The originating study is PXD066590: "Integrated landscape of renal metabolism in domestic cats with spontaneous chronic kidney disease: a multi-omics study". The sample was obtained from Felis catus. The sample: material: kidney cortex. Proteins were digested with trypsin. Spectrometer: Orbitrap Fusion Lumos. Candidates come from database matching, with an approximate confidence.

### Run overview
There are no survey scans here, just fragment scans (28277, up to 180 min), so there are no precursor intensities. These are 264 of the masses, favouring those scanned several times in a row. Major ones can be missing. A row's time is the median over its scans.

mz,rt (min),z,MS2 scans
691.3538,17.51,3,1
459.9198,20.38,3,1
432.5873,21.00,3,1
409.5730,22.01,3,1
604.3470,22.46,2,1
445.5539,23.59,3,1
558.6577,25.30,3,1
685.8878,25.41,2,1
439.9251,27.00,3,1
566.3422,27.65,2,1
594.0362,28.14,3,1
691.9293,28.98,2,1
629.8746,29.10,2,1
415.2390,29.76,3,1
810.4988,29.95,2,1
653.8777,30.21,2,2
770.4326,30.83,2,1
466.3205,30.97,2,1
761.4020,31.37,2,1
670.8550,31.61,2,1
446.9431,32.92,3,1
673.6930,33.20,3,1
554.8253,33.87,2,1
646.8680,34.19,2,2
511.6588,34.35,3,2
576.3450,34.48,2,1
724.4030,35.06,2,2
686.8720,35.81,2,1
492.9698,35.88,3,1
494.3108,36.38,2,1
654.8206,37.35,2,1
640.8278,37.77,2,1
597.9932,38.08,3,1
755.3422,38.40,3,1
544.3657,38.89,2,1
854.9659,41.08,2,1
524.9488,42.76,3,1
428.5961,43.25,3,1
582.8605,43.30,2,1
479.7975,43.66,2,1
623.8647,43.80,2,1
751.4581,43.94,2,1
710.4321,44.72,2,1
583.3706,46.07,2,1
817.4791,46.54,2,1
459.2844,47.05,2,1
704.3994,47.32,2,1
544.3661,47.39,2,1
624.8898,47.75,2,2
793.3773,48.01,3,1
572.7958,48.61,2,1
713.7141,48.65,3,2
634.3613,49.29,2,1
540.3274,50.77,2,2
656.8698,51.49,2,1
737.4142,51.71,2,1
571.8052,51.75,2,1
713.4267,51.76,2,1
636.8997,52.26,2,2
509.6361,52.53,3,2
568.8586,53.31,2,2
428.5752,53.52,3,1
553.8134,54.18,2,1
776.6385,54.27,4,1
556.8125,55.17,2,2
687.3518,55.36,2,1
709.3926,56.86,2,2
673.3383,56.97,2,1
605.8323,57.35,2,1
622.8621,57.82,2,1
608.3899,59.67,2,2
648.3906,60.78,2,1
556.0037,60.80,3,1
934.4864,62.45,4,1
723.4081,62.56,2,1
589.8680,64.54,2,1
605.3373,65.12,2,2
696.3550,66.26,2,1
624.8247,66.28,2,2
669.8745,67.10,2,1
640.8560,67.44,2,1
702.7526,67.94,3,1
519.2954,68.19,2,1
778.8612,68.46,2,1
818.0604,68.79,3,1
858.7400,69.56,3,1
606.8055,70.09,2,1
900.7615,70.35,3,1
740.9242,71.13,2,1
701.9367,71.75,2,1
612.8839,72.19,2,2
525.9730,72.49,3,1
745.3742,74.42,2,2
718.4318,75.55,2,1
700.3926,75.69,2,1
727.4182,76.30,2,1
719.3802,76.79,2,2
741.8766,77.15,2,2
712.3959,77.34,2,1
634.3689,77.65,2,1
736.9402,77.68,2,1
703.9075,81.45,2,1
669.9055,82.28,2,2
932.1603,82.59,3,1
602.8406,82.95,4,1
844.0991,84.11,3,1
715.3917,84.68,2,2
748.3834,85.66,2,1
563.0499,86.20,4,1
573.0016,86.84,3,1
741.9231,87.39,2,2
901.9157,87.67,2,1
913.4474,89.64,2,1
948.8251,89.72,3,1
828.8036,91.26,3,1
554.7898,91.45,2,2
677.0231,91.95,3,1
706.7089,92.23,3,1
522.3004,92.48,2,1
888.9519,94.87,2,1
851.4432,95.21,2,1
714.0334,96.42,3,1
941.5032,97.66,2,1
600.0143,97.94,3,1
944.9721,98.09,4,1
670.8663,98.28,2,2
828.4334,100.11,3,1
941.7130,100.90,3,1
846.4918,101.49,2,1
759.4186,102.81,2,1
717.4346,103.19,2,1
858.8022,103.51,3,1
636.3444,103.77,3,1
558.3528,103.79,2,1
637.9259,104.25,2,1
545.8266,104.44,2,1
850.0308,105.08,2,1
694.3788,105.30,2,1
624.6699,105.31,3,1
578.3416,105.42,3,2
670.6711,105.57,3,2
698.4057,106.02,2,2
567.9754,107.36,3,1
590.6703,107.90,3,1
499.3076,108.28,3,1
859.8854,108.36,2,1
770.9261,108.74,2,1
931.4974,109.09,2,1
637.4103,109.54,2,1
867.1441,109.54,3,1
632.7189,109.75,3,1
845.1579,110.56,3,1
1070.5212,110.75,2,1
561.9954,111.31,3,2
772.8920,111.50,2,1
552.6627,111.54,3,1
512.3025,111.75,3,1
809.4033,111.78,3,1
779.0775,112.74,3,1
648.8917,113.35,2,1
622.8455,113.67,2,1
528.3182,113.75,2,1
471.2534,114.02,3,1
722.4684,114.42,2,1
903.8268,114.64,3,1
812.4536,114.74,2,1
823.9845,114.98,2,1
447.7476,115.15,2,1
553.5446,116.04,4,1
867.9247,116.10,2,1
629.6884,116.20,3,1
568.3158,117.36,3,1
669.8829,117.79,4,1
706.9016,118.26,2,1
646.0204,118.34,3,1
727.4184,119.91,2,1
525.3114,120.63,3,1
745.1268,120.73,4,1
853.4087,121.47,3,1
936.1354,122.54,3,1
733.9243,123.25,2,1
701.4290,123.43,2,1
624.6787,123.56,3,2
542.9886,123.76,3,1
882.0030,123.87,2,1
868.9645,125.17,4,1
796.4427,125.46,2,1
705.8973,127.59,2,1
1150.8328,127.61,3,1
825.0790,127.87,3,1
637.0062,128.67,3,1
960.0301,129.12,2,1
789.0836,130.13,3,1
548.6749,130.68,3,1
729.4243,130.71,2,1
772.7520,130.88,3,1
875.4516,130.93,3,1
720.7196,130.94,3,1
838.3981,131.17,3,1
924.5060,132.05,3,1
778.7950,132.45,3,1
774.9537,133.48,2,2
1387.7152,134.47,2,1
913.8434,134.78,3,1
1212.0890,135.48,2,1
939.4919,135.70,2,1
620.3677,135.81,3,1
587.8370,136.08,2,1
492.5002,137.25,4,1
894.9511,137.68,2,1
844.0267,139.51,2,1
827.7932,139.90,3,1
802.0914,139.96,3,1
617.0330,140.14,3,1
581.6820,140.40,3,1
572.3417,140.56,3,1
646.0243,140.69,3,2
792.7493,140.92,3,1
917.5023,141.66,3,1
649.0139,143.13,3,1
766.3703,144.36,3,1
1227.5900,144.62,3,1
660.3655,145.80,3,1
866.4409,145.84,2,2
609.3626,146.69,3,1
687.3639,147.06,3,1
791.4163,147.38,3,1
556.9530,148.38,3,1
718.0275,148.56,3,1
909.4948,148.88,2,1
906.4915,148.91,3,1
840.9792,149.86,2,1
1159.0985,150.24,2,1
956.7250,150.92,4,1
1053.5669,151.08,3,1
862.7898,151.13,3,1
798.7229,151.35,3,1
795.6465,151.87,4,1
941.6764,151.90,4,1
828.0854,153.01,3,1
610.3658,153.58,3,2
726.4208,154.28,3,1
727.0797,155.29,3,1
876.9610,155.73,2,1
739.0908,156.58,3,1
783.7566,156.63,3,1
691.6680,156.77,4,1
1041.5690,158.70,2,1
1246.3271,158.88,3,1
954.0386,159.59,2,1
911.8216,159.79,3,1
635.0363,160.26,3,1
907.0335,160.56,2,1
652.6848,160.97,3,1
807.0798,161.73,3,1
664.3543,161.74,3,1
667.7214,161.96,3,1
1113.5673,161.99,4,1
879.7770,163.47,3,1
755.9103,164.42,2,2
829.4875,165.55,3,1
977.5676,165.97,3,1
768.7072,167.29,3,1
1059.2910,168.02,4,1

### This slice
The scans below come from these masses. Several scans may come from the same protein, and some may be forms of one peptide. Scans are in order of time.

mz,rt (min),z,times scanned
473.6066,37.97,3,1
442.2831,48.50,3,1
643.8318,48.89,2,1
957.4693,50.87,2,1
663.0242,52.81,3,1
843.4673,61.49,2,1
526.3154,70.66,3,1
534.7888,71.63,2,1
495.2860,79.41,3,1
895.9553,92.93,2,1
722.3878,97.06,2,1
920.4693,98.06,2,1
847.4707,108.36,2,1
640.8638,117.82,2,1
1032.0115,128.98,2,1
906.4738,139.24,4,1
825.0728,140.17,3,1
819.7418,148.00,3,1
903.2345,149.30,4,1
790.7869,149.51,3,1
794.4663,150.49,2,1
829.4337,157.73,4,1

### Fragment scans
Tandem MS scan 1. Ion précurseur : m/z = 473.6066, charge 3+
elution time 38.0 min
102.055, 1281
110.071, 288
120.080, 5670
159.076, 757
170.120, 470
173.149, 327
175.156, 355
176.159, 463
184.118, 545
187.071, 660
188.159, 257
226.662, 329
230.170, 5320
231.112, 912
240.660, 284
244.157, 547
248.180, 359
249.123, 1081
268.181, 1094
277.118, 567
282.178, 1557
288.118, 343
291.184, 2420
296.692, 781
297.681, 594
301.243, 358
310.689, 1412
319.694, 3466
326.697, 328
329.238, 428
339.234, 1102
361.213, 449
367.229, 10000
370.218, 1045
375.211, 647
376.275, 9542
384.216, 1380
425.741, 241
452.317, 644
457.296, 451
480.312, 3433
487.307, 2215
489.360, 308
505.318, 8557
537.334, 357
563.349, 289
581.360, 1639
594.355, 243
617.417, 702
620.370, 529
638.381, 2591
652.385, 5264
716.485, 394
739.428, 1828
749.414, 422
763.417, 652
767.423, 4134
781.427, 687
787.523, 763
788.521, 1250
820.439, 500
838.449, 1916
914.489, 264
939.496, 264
What each peak is: 102.055 [imm E] | 110.071 [imm H] | 120.080 [imm F] | 159.076 [internal-TG] | 184.118 [b1^2] | 187.071 [internal-GE] | 230.170 [tag ion] | 240.660 [b2^2] | 244.157 [y2-18^2] | 249.123 [internal-EF-28] | 277.118 [internal-EF] | 282.178 [b3-18^2] | 288.118 [internal-TGE] | 291.184 [b3^2] | 310.689 [b4-18^2] | 319.694 [b4^2] | 326.697 [y3^2] | 339.234 [a1] | 367.229 [b1] | 375.211 [b5-18^2] | 376.275 [y1] | 384.216 [b5^2] | 452.317 [a2] | 480.312 [b2] | 487.307 [y2-18] | 505.318 [y2] | 563.349 [b3-18] | 581.360 [b3] | 620.370 [b4-18] | 638.381 [b4] | 652.385 [y3] | 739.428 [a5] | 749.414 [b5-18] | 763.417 [y4-18] | 767.423 [b5] | 781.427 [y4] | 820.439 [y5-18] | 838.449 [y5] | 914.489 [b6] | 939.496 [y6]
Match: (+229.16)-HLTGEFEK(+229.16) (0.99)
Protein: GTP-binding nuclear protein Ran (A0ABI7ZWF6)

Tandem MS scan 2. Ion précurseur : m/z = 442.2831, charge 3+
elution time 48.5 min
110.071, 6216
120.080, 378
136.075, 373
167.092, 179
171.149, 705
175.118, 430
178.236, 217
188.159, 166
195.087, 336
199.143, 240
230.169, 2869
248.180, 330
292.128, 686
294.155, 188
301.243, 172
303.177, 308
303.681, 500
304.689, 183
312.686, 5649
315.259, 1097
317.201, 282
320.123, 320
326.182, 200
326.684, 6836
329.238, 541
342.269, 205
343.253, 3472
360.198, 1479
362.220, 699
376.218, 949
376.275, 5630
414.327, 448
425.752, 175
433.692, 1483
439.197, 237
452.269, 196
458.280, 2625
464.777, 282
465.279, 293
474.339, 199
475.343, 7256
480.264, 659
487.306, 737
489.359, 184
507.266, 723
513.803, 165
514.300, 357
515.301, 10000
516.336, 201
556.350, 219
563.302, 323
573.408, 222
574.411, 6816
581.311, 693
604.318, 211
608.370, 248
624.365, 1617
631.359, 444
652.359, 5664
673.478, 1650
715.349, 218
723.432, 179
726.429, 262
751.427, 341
What each peak is: 110.071 [imm H] | 167.092 [internal-GH-28] | 171.149 [internal-VV-28] | 195.087 [internal-GH] | 199.143 [internal-VV] | 230.169 [tag ion] | 294.155 [internal-GHV] | 315.259 [a1] | 326.684 [b4^2] | 343.253 [b1] | 376.218 [b5^2] | 376.275 [y1] | 425.752 [b6^2] | 458.280 [b2] | 475.343 [y2] | 487.306 [a3] | 515.301 [b3] | 574.411 [y3] | 624.365 [a4] | 652.359 [b4] | 673.478 [y4] | 723.432 [a5] | 751.427 [b5]
Match: (+229.16)-LN(+0.98)GHVVVK(+229.16) (0.99)
Protein: Malectin domain-containing protein (MLEC, A0ABI7YKU8)

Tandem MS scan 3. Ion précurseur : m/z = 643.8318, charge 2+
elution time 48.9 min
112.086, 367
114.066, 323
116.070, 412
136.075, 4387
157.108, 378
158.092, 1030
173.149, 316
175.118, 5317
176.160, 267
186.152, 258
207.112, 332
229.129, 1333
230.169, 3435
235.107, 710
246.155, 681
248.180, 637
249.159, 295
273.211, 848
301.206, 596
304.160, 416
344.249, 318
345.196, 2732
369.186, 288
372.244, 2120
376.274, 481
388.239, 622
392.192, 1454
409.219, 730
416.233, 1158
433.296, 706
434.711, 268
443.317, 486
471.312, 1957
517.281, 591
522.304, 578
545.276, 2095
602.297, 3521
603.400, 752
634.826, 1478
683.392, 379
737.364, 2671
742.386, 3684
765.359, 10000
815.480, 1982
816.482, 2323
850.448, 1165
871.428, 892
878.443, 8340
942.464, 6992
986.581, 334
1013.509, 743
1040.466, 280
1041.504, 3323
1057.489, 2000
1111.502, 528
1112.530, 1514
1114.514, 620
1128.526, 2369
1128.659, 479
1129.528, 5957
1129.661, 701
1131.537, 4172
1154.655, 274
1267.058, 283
What each peak is: 112.086 [imm R-17] | 136.075 [imm Y] | 157.108 [y1-18] | 158.092 [y1-17] | 175.118 [y1] | 207.112 [internal-YA-28] | 229.129 [y2-17] | 230.169 [tag ion] | 235.107 [internal-YA] | 246.155 [y2] | 345.196 [b1] | 388.239 [a2] | 392.192 [y3-17] | 409.219 [y3] | 416.233 [b2] | 517.281 [a3] | 522.304 [y4] | 545.276 [b3] | 602.297 [b4] | 634.826 [parent-18^2] | 737.364 [a5] | 742.386 [y6] | 765.359 [b5] | 850.448 [a6] | 871.428 [y7] | 878.443 [b6] | 942.464 [y8] | 1013.509 [a7] | 1041.504 [b7]
Match: (+229.16)-DAEGYIYAR (0.99)
Protein: N-acyl-aliphatic-L-amino acid amidohydrolase (GFUS, A0ABI8A0W7)
Likely interfering peptide: (+229.16)-AAVPDAVGK(+229.16)/2 at m/z 643.40, with 372.244 [b2] | 376.274 [y1] | 433.296 [y2] | 471.312 [b3] | 603.400 [y4] | 683.392 [b5] | 815.480 [y6]

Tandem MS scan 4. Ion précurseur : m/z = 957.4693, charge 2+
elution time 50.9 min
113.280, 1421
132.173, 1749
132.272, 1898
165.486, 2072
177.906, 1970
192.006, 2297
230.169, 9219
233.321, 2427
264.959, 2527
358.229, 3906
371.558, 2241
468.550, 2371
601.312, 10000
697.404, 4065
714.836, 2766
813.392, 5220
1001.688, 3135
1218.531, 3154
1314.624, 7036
What each peak is: 230.169 [tag ion] | 358.229 [b1] | 601.312 [b3] | 697.404 [y4] | 714.836 [y11^2] | 813.392 [b5]
Match: (+229.16)-QQDPDASMDSYAK(+229.16) (0.90)
Protein: Carnitine palmitoyltransferase 1A (A0ABI8ASE5)

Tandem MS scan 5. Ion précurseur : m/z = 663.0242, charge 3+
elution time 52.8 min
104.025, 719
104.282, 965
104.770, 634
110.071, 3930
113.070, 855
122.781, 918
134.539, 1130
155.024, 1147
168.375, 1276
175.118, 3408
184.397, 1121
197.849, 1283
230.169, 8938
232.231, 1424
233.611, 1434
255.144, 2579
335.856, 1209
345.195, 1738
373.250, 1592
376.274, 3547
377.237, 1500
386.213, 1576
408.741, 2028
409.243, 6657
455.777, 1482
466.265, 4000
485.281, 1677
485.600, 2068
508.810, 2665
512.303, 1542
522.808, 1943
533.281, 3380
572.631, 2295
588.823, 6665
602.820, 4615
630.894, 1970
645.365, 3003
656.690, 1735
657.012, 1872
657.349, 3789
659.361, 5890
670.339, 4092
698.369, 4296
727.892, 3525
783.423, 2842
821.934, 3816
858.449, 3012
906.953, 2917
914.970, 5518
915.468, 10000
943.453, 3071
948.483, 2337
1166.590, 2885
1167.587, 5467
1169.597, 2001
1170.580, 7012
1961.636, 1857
What each peak is: 110.071 [imm H] | 175.118 [y1] | 230.169 [tag ion] | 255.144 [y2-17] | 345.195 [b1] | 386.213 [y3] | 409.243 [b3^2] | 466.265 [b4^2] | 522.808 [b5^2] | 533.281 [y4] | 602.820 [b6^2] | 657.012 [parent-18^3] | 657.349 [parent-17^3] | 659.361 [b7^2] | 670.339 [y5] | 727.892 [b8^2] | 783.423 [y6] | 821.934 [y11^2] | 858.449 [b10^2] | 943.453 [y7] | 1170.580 [y9]
Match: (+229.16)-DK(+229.16)DNLC(+57.02)LHFNPR (0.99)
Protein: Galectin (LGALS1, A0ABI8A288)

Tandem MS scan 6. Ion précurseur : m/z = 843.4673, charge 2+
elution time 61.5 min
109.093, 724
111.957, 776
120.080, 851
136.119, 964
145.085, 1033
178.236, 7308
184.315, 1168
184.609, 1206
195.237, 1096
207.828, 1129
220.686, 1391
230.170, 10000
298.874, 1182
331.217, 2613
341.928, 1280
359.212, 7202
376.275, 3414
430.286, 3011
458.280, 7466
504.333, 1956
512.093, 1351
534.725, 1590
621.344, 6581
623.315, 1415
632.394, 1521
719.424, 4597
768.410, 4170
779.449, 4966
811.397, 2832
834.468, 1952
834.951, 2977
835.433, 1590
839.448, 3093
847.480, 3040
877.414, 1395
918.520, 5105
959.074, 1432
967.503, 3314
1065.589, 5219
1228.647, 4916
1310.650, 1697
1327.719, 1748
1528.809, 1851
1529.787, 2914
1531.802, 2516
What each peak is: 120.080 [imm F] | 230.170 [tag ion] | 331.217 [a1] | 359.212 [b1] | 376.275 [y1] | 430.286 [a2] | 458.280 [b2] | 504.333 [y2] | 621.344 [b3] | 632.394 [y3] | 719.424 [y4] | 768.410 [b4] | 834.951 [parent-17^2] | 839.448 [b5] | 847.480 [y5] | 918.520 [y6] | 967.503 [b6] | 1065.589 [y7] | 1228.647 [y8] | 1310.650 [b9] | 1327.719 [y9]
Match: (+229.16)-EVYFAQSQQK(+229.16) (0.99)
Protein: Malectin domain-containing protein (MLEC, A0ABI7YKU8)

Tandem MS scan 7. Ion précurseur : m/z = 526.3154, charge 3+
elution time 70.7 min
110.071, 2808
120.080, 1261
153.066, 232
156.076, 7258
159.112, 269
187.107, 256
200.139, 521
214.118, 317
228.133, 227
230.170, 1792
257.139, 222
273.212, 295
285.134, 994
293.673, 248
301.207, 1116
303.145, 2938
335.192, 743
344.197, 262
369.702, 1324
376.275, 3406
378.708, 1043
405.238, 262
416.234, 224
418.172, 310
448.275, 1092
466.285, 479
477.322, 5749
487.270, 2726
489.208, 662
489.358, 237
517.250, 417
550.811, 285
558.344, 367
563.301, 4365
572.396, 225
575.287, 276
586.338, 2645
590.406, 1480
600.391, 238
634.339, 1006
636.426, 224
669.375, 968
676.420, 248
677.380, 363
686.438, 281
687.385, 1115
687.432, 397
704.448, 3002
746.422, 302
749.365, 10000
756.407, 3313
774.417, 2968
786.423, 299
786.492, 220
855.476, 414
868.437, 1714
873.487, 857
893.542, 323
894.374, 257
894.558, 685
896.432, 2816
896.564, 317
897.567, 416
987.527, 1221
What each peak is: 228.133 [internal-GAV] | 230.170 [tag ion] | 376.275 [y1] | 416.234 [b2] | 477.322 [y2] | 487.270 [b3] | 558.344 [a4] | 572.396 [y3-18] | 586.338 [b4] | 590.406 [y3] | 669.375 [b5-18] | 686.438 [y4-18] | 687.385 [b5] | 704.448 [y4] | 746.422 [a6] | 756.407 [b6-18] | 774.417 [b6] | 786.492 [y5-17] | 855.476 [b7-18] | 873.487 [b7] | 987.527 [b8]
Match: (+229.16)-EGAVTSVNLTK(+229.16) (0.99)
Protein: N-acyl-aliphatic-L-amino acid amidohydrolase (GFUS, A0ABI8A0W7)

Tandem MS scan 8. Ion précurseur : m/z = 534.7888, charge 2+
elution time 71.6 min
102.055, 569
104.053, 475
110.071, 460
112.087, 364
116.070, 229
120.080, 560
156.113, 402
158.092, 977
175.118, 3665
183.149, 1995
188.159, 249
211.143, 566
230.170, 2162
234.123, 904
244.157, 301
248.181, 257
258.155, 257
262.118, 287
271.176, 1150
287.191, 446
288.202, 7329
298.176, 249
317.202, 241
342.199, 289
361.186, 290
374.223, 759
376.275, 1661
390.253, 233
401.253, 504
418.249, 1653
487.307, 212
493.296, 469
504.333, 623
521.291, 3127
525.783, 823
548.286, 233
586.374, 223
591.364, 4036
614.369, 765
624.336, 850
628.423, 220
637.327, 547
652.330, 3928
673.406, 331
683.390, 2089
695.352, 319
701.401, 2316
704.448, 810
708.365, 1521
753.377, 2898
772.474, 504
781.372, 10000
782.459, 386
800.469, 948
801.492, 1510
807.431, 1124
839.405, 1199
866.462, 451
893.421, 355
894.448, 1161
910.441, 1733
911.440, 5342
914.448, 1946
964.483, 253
What each peak is: 102.055 [imm E] | 104.053 [imm M] | 112.087 [imm R-17] | 120.080 [imm F] | 158.092 [y1-17] | 175.118 [y1] | 230.170 [tag ion] | 271.176 [y2-17] | 287.191 [b1] | 288.202 [y2] | 374.223 [b2] | 493.296 [a3] | 521.291 [b3] | 525.783 [parent-18^2] | 548.286 [y4] | 624.336 [a4] | 652.330 [b4] | 695.352 [y5] | 753.377 [a5] | 781.372 [b5] | 866.462 [a6] | 894.448 [b6]
Match: (+229.16)-GSFMELR (0.98)
Protein: NAD(+) diphosphatase (NUDT13, A0ABI7ZQ66)

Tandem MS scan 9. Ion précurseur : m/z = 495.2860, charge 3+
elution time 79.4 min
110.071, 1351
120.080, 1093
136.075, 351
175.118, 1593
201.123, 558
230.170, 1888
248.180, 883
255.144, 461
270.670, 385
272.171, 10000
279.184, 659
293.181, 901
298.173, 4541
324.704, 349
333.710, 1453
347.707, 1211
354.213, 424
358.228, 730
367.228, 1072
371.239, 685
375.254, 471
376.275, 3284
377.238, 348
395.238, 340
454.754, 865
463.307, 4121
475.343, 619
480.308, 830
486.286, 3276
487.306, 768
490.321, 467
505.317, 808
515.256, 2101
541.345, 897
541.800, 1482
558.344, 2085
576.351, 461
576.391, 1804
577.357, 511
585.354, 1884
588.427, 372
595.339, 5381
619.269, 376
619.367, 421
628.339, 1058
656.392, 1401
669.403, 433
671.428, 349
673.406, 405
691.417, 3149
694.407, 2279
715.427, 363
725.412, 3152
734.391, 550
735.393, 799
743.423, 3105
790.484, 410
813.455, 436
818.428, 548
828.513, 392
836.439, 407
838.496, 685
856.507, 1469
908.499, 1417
What each peak is: 175.118 [y1] | 230.170 [tag ion] | 255.144 [y2-17] | 272.171 [y2] | 358.228 [b1] | 486.286 [b2] | 515.256 [y5] | 585.354 [b3] | 628.339 [y6] | 656.392 [b4] | 715.427 [a5] | 725.412 [b5-18] | 743.423 [b5] | 828.513 [a6] | 838.496 [b6-18] | 856.507 [b6]
Match: (+229.16)-QQVASLIGADPR (0.99)
Protein: cysteine desulfurase (NFS1, A0ABI7ZVE7)
Likely interfering peptide: (+229.16)-HLDVVDLSK(+229.16)/3 at m/z 495.30, with 376.275 [y1] | 463.307 [y2] | 576.391 [y3] | 595.339 [b3] | 691.417 [y4] | 694.407 [b4] | 790.484 [y5] | 908.499 [b6]

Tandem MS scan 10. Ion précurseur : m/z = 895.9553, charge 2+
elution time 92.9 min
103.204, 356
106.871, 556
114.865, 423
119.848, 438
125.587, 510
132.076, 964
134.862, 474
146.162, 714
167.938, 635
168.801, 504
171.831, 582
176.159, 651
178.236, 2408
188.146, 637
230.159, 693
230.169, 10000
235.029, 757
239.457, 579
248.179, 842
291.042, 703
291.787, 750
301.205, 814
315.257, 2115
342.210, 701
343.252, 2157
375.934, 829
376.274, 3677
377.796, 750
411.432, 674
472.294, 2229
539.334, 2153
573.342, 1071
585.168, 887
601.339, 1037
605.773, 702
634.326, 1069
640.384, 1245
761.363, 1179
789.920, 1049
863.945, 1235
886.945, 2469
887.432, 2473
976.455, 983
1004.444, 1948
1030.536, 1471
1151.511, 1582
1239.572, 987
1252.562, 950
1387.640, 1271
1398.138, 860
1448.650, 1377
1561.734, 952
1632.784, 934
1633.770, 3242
What each peak is: 230.169 [tag ion] | 315.257 [a1] | 343.252 [b1] | 376.274 [y1] | 472.294 [b2] | 539.334 [y2] | 573.342 [a3] | 601.339 [b3] | 640.384 [y3] | 761.363 [b4] | 886.945 [parent-18^2] | 887.432 [parent-17^2] | 976.455 [a6] | 1004.444 [b6] | 1030.536 [y6] | 1151.511 [b7] | 1252.562 [b8] | 1448.650 [y9]
Match: (+229.16)-IEEC(+57.02)NEFTYK(+229.16) (0.99)
Protein: PNPLA domain-containing protein (PNPLA4, A0ABI7VWQ3)

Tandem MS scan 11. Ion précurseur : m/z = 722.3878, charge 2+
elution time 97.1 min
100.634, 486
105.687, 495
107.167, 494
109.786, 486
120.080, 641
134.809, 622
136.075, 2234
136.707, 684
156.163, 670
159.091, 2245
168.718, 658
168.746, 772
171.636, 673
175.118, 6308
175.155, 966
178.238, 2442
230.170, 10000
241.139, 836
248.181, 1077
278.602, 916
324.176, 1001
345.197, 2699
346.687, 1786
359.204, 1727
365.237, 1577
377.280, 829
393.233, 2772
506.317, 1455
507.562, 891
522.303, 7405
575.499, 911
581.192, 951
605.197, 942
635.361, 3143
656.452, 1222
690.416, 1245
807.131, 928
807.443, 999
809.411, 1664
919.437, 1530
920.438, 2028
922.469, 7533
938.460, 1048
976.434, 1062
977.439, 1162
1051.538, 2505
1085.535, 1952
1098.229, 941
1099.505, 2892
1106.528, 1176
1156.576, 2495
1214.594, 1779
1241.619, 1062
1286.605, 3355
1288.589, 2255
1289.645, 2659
What each peak is: 136.075 [imm Y] | 175.118 [y1] | 230.170 [tag ion] | 365.237 [a1] | 393.233 [b1] | 506.317 [b2] | 522.303 [y4] | 635.361 [b3] | 807.443 [b5] | 809.411 [y7] | 920.438 [y8-18] | 922.469 [b6] | 938.460 [y8] | 1051.538 [y9] | 1085.535 [b7] | 1156.576 [b8]
Match: (+229.16)-YLETADYAIR (0.99)
Protein: AP-2 complex subunit alpha (AP2A1, A0ABI7ZEH1)

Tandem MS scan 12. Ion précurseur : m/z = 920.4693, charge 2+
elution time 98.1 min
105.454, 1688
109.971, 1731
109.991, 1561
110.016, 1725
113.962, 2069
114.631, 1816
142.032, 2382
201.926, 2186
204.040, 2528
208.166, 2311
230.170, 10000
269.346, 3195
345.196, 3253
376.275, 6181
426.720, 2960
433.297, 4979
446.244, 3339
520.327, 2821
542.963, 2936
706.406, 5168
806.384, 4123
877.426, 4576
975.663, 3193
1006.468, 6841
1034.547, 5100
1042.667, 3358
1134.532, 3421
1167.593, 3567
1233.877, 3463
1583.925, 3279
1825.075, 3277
What each peak is: 230.170 [tag ion] | 345.196 [b1] | 376.275 [y1] | 433.297 [y2] | 446.244 [b2] | 520.327 [y3] | 706.406 [y4] | 806.384 [b5] | 877.426 [b6] | 1006.468 [b7] | 1034.547 [y7] | 1134.532 [b8]
Match: (+229.16)-DTSC(+57.02)LAEQWSGK(+229.16) (0.99)
Protein: Protein canopy homolog 3 (CNPY3, A0ABI8AFZ5)

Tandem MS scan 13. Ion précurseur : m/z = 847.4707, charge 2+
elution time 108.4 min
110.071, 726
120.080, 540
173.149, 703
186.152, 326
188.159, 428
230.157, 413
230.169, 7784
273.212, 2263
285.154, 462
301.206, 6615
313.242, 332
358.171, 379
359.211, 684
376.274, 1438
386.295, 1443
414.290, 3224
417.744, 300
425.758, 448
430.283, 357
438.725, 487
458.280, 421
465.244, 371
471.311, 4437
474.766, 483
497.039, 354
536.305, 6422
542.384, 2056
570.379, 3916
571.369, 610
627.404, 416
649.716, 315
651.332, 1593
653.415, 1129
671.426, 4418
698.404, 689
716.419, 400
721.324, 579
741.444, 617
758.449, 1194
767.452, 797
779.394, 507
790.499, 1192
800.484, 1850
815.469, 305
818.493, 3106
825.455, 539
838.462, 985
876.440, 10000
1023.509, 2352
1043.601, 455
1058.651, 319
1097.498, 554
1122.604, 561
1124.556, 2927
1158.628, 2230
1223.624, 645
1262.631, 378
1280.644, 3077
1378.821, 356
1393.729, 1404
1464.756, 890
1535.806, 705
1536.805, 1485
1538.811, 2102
What each peak is: 120.080 [imm F] | 230.169 [tag ion] | 273.212 [a1] | 301.206 [b1] | 386.295 [a2] | 414.290 [b2] | 438.725 [y5^2] | 471.311 [b3] | 536.305 [y2] | 542.384 [a4] | 570.379 [b4] | 651.332 [y3] | 653.415 [b5-18] | 671.426 [b5] | 698.404 [internal-PQDK(+229.16)] | 758.449 [b10^2] | 779.394 [y4] | 790.499 [a6] | 800.484 [b6-18] | 818.493 [b6] | 838.462 [parent-18^2] | 876.440 [y5] | 1023.509 [y6] | 1043.601 [b8] | 1124.556 [y7] | 1158.628 [b9] | 1223.624 [y8] | 1262.631 [y9-18] | 1280.644 [y9] | 1393.729 [y10]
Match: (+229.16)-AIGVTFPQDK(+229.16)C(+57.02) (0.99)
Protein: Trans-1,2-dihydrobenzene-1,2-diol dehydrogenase (BAX, A0ABI7Y8B6)

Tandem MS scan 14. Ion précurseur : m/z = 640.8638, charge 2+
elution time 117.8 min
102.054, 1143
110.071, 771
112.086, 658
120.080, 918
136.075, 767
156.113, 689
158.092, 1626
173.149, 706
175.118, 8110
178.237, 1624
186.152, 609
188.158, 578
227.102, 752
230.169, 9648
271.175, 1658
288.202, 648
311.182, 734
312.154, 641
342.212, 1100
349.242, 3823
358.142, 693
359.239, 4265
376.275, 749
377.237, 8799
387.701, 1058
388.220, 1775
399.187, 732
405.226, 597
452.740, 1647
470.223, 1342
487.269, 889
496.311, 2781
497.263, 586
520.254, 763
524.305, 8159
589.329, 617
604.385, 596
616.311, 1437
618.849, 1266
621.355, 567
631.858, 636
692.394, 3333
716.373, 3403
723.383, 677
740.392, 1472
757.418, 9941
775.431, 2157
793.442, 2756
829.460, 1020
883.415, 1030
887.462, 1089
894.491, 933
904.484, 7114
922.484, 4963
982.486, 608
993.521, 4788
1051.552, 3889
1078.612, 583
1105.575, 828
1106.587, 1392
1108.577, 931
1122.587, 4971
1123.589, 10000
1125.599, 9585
What each peak is: 102.054 [imm E] | 112.086 [imm R-17] | 120.080 [imm F] | 158.092 [y1-17] | 175.118 [y1] | 230.169 [tag ion] | 271.175 [y2-17] | 288.202 [y2] | 342.212 [y3-17] | 349.242 [a1] | 359.239 [y3] | 377.237 [b1] | 399.187 [internal-PATE] | 470.223 [internal-PATEA] | 496.311 [a2] | 524.305 [b2] | 589.329 [y5] | 621.355 [b3] | 631.858 [parent-18^2] | 692.394 [b4] | 740.392 [y7-17] | 757.418 [y7] | 775.431 [b5-18] | 793.442 [b5] | 887.462 [y8-17] | 894.491 [a6] | 904.484 [y8] | 922.484 [b6] | 993.521 [b7]
Match: (+229.16)-FFPATEALR (0.99)
Protein: Trans-1,2-dihydrobenzene-1,2-diol dehydrogenase (BAX, A0ABI7Y8B6)

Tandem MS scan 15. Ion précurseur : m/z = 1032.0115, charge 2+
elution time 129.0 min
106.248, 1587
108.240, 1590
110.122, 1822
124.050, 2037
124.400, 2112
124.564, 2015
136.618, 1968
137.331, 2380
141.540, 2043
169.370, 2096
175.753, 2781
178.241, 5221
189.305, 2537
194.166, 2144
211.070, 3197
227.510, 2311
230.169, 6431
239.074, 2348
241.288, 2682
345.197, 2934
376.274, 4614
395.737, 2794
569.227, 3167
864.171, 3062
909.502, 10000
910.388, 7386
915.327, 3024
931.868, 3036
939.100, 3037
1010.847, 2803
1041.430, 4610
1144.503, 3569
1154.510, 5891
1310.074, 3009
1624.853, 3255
What each peak is: 230.169 [tag ion] | 345.197 [b1] | 376.274 [y1] | 909.502 [y5] | 910.388 [b6] | 1041.430 [b7] | 1154.510 [b8]
Match: (+229.16)-DYNC(+57.02)GAMLPYIC(+57.02)K(+229.16) (0.90)
Protein: C-type lectin domain-containing protein (LOC101081885, A0ABI7VYN0)

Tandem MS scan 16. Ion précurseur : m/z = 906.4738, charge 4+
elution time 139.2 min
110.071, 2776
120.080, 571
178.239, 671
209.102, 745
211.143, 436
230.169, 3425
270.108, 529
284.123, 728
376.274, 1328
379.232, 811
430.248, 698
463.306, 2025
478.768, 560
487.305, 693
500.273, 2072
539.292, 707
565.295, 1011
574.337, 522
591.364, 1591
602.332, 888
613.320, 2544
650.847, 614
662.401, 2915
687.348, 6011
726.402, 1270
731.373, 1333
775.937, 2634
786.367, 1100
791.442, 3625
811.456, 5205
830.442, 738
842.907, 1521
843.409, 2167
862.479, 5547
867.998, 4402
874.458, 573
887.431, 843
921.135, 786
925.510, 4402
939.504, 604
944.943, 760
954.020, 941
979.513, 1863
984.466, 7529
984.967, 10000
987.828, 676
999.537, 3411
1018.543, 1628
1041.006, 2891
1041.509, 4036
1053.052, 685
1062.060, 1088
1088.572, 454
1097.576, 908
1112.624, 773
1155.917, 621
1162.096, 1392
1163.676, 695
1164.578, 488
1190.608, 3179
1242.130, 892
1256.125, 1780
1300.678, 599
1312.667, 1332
What each peak is: 110.071 [imm H] | 209.102 [internal-HA] | 230.169 [tag ion] | 270.108 [internal-PGD] | 376.274 [y1] | 430.248 [b2] | 463.306 [y2] | 478.768 [b7^2] | 500.273 [y7^2] | 574.337 [y3-17] | 591.364 [y3] | 613.320 [b10^2] | 650.847 [y10^2] | 662.401 [y4] | 687.348 [b5] | 726.402 [b12^2] | 775.937 [b13^2] | 791.442 [y5] | 811.456 [b14^2] | 862.479 [y6] | 867.998 [b15^2] | 887.431 [y15^2] | 921.135 [b25^3] | 925.510 [b16^2] | 939.504 [b7-17] | 944.943 [y16^2] | 954.020 [b17^2] | 979.513 [y26^3] | 987.828 [b27^3] | 999.537 [y7] | 1018.543 [b18^2] | 1053.052 [b19-18^2] | 1062.060 [b19^2] | 1088.572 [b20-18^2] | 1097.576 [b20^2] | 1112.624 [y8] | 1162.096 [b21^2] | 1190.608 [b22^2] | 1256.125 [b23^2] | 1300.678 [y10] | 1312.667 [b24^2]
Match: (+229.16)-AEAADLRPGDIIVAIN(+0.98)GESAEGMLHAEAQSK(+229.16) (0.99)
Protein: PDZ and LIM domain protein 2 (A0ABI8A1V2)

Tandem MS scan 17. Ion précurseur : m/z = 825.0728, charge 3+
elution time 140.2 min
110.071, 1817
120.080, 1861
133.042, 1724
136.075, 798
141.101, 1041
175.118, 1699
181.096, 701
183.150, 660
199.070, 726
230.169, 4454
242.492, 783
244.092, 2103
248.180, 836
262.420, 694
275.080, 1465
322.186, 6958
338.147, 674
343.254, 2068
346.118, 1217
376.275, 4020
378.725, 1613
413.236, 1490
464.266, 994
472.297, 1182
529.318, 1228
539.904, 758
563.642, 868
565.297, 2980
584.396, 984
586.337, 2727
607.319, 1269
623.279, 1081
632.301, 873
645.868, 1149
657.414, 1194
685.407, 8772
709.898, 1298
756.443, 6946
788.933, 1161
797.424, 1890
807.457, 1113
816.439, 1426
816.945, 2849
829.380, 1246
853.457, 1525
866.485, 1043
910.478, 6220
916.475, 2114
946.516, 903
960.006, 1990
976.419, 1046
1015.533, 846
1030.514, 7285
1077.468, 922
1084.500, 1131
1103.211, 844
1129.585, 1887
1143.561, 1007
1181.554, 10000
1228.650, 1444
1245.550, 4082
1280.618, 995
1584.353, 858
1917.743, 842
What each peak is: 120.080 [imm F] | 133.042 [imm C(cam)] | 175.118 [y1] | 230.169 [tag ion] | 244.092 [internal-EGG] | 275.080 [internal-C(+57.02)N] | 322.186 [y2] | 343.254 [b1] | 346.118 [internal-AC(+57.02)N] | 472.297 [b2] | 529.318 [b3] | 586.337 [b4] | 623.279 [y11^2] | 657.414 [a5] | 685.407 [b5] | 756.443 [b6] | 829.380 [y7] | 916.475 [b7] | 976.419 [y8] | 1030.514 [b8] | 1077.468 [y9] | 1084.500 [y10-64] | 1129.585 [b9] | 1181.554 [y11-64] | 1228.650 [b10] | 1245.550 [y11] | 1280.618 [y12-64]
Match: (+229.16)-LEGGVAC(+57.02)NVVPATM(+15.99)SASFDFR (0.99)
Protein: N-acyl-aliphatic-L-amino acid amidohydrolase (GFUS, A0ABI8A0W7)

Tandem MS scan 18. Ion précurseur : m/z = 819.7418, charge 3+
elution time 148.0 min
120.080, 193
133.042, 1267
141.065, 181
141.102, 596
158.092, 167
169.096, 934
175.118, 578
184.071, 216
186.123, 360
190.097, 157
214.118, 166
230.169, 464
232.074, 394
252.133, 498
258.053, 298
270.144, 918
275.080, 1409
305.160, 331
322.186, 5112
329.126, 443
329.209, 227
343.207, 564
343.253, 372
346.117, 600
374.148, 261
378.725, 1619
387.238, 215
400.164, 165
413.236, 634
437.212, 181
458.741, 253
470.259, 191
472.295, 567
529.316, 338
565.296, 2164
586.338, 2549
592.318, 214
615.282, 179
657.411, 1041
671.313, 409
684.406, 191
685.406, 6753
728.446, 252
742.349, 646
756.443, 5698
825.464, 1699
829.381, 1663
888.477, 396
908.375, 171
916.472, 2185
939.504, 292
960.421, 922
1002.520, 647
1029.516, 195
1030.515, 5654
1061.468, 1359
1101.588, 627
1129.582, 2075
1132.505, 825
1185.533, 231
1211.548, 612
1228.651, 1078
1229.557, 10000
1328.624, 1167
Against scan 17, the neutral mass is about 15.99 Da lighter. The peaks in common include scan 17's b6, b7, b8, b9, b10, y1, y2 and y7. Moved by the same mass, divided by the ion's charge: scan 17's y8 to 960.421, y9 to 1061.468, y11 to 1229.557, y11^2 to 615.282.
What each peak is: 120.080 [imm F] | 133.042 [imm C(cam)] | 141.102 [internal-PA-28] | 158.092 [y1-17] | 169.096 [internal-PA] | 175.118 [y1] | 186.123 [internal-NV-28] | 214.118 [internal-NV] | 230.169 [tag ion] | 232.074 [internal-AC(+57.02)] | 252.133 [internal-PAT-18] | 270.144 [internal-PAT] | 275.080 [internal-C(+57.02)N] | 305.160 [y2-17] | 322.186 [y2] | 343.253 [b1] | 346.117 [internal-AC(+57.02)N] | 374.148 [internal-C(+57.02)NV] | 437.212 [y3] | 472.295 [b2] | 529.316 [b3] | 586.338 [b4] | 615.282 [y11^2] | 657.411 [a5] | 671.313 [y5] | 685.406 [b5] | 728.446 [a6] | 742.349 [y6] | 756.443 [b6] | 829.381 [y7] | 888.477 [a7] | 916.472 [b7] | 960.421 [y8] | 1002.520 [a8] | 1030.515 [b8] | 1061.468 [y9] | 1101.588 [a9] | 1129.582 [b9] | 1132.505 [y10] | 1211.548 [y11-18] | 1228.651 [b10] | 1229.557 [y11] | 1328.624 [y12]
Match: (+229.16)-LEGGVAC(+57.02)NVVPATMSASFDFR (0.99)
Protein: N-acyl-aliphatic-L-amino acid amidohydrolase (GFUS, A0ABI8A0W7)

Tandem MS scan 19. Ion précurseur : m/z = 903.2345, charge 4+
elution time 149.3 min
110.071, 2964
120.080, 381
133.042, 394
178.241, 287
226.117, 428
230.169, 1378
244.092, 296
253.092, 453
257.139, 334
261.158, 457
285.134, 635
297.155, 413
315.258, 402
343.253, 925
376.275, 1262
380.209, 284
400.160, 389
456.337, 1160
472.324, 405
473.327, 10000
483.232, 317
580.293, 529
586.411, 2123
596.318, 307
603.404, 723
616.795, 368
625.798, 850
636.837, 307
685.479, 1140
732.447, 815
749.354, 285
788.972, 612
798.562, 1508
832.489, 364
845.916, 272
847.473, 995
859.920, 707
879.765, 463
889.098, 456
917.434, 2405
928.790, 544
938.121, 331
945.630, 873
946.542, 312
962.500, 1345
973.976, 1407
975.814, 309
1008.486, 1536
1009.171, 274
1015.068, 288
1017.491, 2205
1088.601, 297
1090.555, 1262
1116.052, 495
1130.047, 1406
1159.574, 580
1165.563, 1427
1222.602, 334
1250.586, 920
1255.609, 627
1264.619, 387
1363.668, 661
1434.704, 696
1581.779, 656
What each peak is: 110.071 [imm H] | 120.080 [imm F] | 133.042 [imm C(cam)] | 226.117 [internal-PQ] | 230.169 [tag ion] | 244.092 [internal-DQ] | 253.092 [internal-HD] | 257.139 [internal-FH-28] | 261.158 [internal-IF] | 285.134 [internal-FH] | 297.155 [internal-PQA] | 315.258 [a1] | 343.253 [b1] | 376.275 [y1] | 400.160 [internal-FHD] | 456.337 [b2] | 473.327 [y2] | 483.232 [internal-PTHF] | 586.411 [y3] | 596.318 [internal-PTHFL] | 603.404 [b3] | 685.479 [y4] | 732.447 [b4] | 788.972 [y12^2] | 798.562 [y5] | 832.489 [y13^2] | 847.473 [b5] | 859.920 [b12^2] | 889.098 [b21^3] | 917.434 [b13^2] | 938.121 [b22^3] | 945.630 [y6] | 946.542 [y15^2] | 962.500 [b6] | 973.976 [b14^2] | 975.814 [b23^3] | 1008.486 [b15-18^2] | 1015.068 [y16^2] | 1017.491 [b15^2] | 1088.601 [y17^2] | 1090.555 [b7] | 1130.047 [b17^2] | 1165.563 [b18^2] | 1250.586 [b8] | 1255.609 [b20-18^2] | 1264.619 [b20^2] | 1363.668 [b9] | 1434.704 [b10] | 1581.779 [b11]
Match: (+229.16)-IIFEDDQC(+57.02)LAFHDISPQAPTHFLVIPK(+229.16) (0.99)
Protein: Histidine triad nucleotide binding protein 1 (HINT1, A0ABI7YBX7)

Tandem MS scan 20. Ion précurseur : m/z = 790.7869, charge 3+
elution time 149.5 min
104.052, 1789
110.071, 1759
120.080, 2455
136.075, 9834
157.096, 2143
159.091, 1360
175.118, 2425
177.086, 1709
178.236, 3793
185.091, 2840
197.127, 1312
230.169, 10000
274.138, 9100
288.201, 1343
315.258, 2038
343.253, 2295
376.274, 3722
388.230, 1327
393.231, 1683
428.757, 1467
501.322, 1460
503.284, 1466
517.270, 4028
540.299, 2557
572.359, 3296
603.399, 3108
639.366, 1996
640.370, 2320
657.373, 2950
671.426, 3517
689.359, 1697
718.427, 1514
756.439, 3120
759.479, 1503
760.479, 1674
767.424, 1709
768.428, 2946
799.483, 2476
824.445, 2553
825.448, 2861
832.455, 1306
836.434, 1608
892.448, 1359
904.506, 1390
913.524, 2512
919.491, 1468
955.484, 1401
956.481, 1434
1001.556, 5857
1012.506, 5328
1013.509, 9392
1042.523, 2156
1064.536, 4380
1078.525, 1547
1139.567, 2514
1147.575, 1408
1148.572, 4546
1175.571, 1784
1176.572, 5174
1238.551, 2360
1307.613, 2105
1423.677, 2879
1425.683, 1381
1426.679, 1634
What each peak is: 159.091 [imm W] | 230.169 [tag ion] | 376.274 [y1] | 501.322 [b3] | 572.359 [b4] | 603.399 [y4] | 671.426 [b5] | 718.427 [y5] | 799.483 [b6] | 904.506 [y6] | 913.524 [b8] | 1001.556 [y7]
Match: (+229.16)-SAIAVQGGLTELPWDGGLK(+229.16) (0.99)
Protein: Phospholipid/glycerol acyltransferase domain-containing protein (GPAT3, A0ABI7ZYG9)
Likely interfering peptide: (+229.16)-LC(+57.02)WFLDEAAAR/2 at m/z 790.91, with 175.118 [y1] | 388.230 [y4] | 503.284 [b2] | 517.270 [y5] | 689.359 [b3] | 836.434 [b4] | 892.448 [y8] | 1064.536 [b6] | 1078.525 [y9] | 1238.551 [y10]

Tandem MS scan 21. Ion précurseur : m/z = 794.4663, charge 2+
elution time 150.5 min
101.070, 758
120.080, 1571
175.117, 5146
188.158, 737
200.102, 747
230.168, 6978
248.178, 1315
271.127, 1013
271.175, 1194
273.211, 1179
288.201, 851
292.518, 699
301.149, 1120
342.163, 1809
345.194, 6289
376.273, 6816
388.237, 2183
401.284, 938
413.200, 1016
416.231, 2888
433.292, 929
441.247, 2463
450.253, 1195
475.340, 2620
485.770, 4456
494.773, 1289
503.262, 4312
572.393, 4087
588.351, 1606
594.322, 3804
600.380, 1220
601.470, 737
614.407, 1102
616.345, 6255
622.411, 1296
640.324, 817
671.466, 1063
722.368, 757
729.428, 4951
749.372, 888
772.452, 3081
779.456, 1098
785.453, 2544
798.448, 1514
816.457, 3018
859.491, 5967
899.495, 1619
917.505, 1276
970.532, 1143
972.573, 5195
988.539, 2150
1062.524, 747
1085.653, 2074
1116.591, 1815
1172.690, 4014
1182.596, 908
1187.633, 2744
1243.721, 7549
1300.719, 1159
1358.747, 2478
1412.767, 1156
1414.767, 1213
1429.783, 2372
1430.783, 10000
What each peak is: 101.070 [imm Q] | 175.117 [y1] | 200.102 [internal-AQ] | 230.168 [tag ion] | 271.175 [y2-17] | 288.201 [y2] | 301.149 [internal-TAQ] | 345.194 [b1] | 388.237 [a2] | 401.284 [y3] | 416.231 [b2] | 503.262 [b3] | 588.351 [a4] | 600.380 [y5] | 616.345 [b4] | 729.428 [b5] | 772.452 [y7] | 785.453 [parent-18^2] | 798.448 [b6-18] | 816.457 [b6] | 859.491 [y8] | 899.495 [b7-18] | 917.505 [b7] | 970.532 [b8-18] | 972.573 [y9] | 988.539 [b8] | 1085.653 [y10] | 1116.591 [b9] | 1172.690 [y11] | 1187.633 [b10] | 1243.721 [y12] | 1300.719 [b11]
Match: (+229.16)-DASLLSTAQALLR (0.99)
Protein: NAD(+) diphosphatase (NUDT13, A0ABI7ZQ66)

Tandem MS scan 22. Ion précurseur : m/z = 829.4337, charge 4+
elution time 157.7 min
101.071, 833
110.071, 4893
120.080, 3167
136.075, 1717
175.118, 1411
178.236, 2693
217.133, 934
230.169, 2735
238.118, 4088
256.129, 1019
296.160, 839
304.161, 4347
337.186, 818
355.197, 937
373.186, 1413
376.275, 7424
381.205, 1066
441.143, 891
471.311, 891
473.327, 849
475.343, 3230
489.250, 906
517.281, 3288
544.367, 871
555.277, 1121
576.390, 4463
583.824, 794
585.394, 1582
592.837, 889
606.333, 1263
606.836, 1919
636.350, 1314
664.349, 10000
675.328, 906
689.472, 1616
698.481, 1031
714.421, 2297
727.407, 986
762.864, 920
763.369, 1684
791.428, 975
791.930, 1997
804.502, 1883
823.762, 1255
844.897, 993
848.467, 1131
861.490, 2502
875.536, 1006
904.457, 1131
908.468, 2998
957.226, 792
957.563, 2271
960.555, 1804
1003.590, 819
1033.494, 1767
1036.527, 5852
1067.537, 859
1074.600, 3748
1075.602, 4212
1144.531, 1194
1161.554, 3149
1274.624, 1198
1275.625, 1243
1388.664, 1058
What each peak is: 101.071 [imm Q] | 120.080 [imm F] | 230.169 [tag ion] | 238.118 [internal-PGT-18] | 256.129 [internal-PGT] | 355.197 [internal-PGTV] | 373.186 [internal-PFQ] | 376.275 [y1] | 475.343 [y2] | 517.281 [b3] | 555.277 [internal-PGTVAE] | 576.390 [y3] | 636.350 [a4] | 664.349 [b4] | 689.472 [y4] | 804.502 [y5] | 875.536 [y6] | 908.468 [b6] | 1003.590 [y7] | 1036.527 [b7] | 1274.624 [b10-17] | 1275.625 [b10-17 13C]
Match: (+229.16)-ESAFPFQPGTVAEVC(+57.02)ISFDQADLTVK(+229.16) (0.90)
Protein: Galectin (LGALS1, A0ABI8A288)

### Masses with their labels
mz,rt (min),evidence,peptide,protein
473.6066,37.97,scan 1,(+229.16)-HLTGEFEK(+229.16),GTP-binding nuclear protein Ran (A0ABI7ZWF6)
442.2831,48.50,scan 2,(+229.16)-LN(+0.98)GHVVVK(+229.16),MLEC
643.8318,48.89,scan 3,(+229.16)-DAEGYIYAR,GFUS
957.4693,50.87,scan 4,(+229.16)-QQDPDASMDSYAK(+229.16),Carnitine palmitoyltransferase 1A (A0ABI8ASE5)
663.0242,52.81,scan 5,(+229.16)-DK(+229.16)DNLC(+57.02)LHFNPR,LGALS1
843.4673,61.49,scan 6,(+229.16)-EVYFAQSQQK(+229.16),MLEC
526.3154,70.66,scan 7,(+229.16)-EGAVTSVNLTK(+229.16),GFUS
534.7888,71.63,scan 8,(+229.16)-GSFMELR,NUDT13
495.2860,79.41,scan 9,(+229.16)-QQVASLIGADPR,NFS1
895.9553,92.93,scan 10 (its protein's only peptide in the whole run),(+229.16)-IEEC(+57.02)NEFTYK(+229.16),PNPLA4 (rests on one peptide)
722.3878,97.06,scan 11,(+229.16)-YLETADYAIR,AP2A1
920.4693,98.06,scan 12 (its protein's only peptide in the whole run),(+229.16)-DTSC(+57.02)LAEQWSGK(+229.16),CNPY3 (rests on one peptide)
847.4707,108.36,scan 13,(+229.16)-AIGVTFPQDK(+229.16)C(+57.02),BAX
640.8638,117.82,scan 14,(+229.16)-FFPATEALR,BAX
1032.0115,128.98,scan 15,(+229.16)-DYNC(+57.02)GAMLPYIC(+57.02)K(+229.16),C-type lectin domain-containing protein (A0ABI7VYN0)
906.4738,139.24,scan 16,(+229.16)-AEAADLRPGDIIVAIN(+0.98)GESAEGMLHAEAQSK(+229.16),PDZ and LIM domain protein 2 (A0ABI8A1V2)
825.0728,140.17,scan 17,(+229.16)-LEGGVAC(+57.02)NVVPATM(+15.99)SASFDFR,GFUS
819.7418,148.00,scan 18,(+229.16)-LEGGVAC(+57.02)NVVPATMSASFDFR,GFUS
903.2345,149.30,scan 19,(+229.16)-IIFEDDQC(+57.02)LAFHDISPQAPTHFLVIPK(+229.16),HINT1
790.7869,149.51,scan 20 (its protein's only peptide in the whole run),(+229.16)-SAIAVQGGLTELPWDGGLK(+229.16),GPAT3 (rests on one peptide)
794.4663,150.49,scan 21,(+229.16)-DASLLSTAQALLR,NUDT13
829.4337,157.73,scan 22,(+229.16)-ESAFPFQPGTVAEVC(+57.02)ISFDQADLTVK(+229.16),LGALS1

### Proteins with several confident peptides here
- Scans 2 and 6: 2 peptides of Malectin domain-containing protein (MLEC, A0ABI7YKU8). These scans cover residues 127-136 and 142-149 of its 290 residues.
- Scans 3, 7, 17 and 18: 3 peptides of N-acyl-aliphatic-L-amino acid amidohydrolase (GFUS, A0ABI8A0W7). These scans cover residues 151-159 and 295-326 of its 458 residues.
- Scans 5 and 22: 2 peptides of Galectin (LGALS1, A0ABI8A288). These scans cover residues 61-72 and 98-123 of its 158 residues.
- Scans 8 and 21: 2 peptides of NAD(+) diphosphatase (NUDT13, A0ABI7ZQ66). These scans cover residues 133-139 and 149-161 of its 350 residues.
- Scans 13 and 14: 2 peptides of Trans-1,2-dihydrobenzene-1,2-diol dehydrogenase (BAX, A0ABI7Y8B6). These scans cover residues 128-136 and 325-335 of its 335 residues.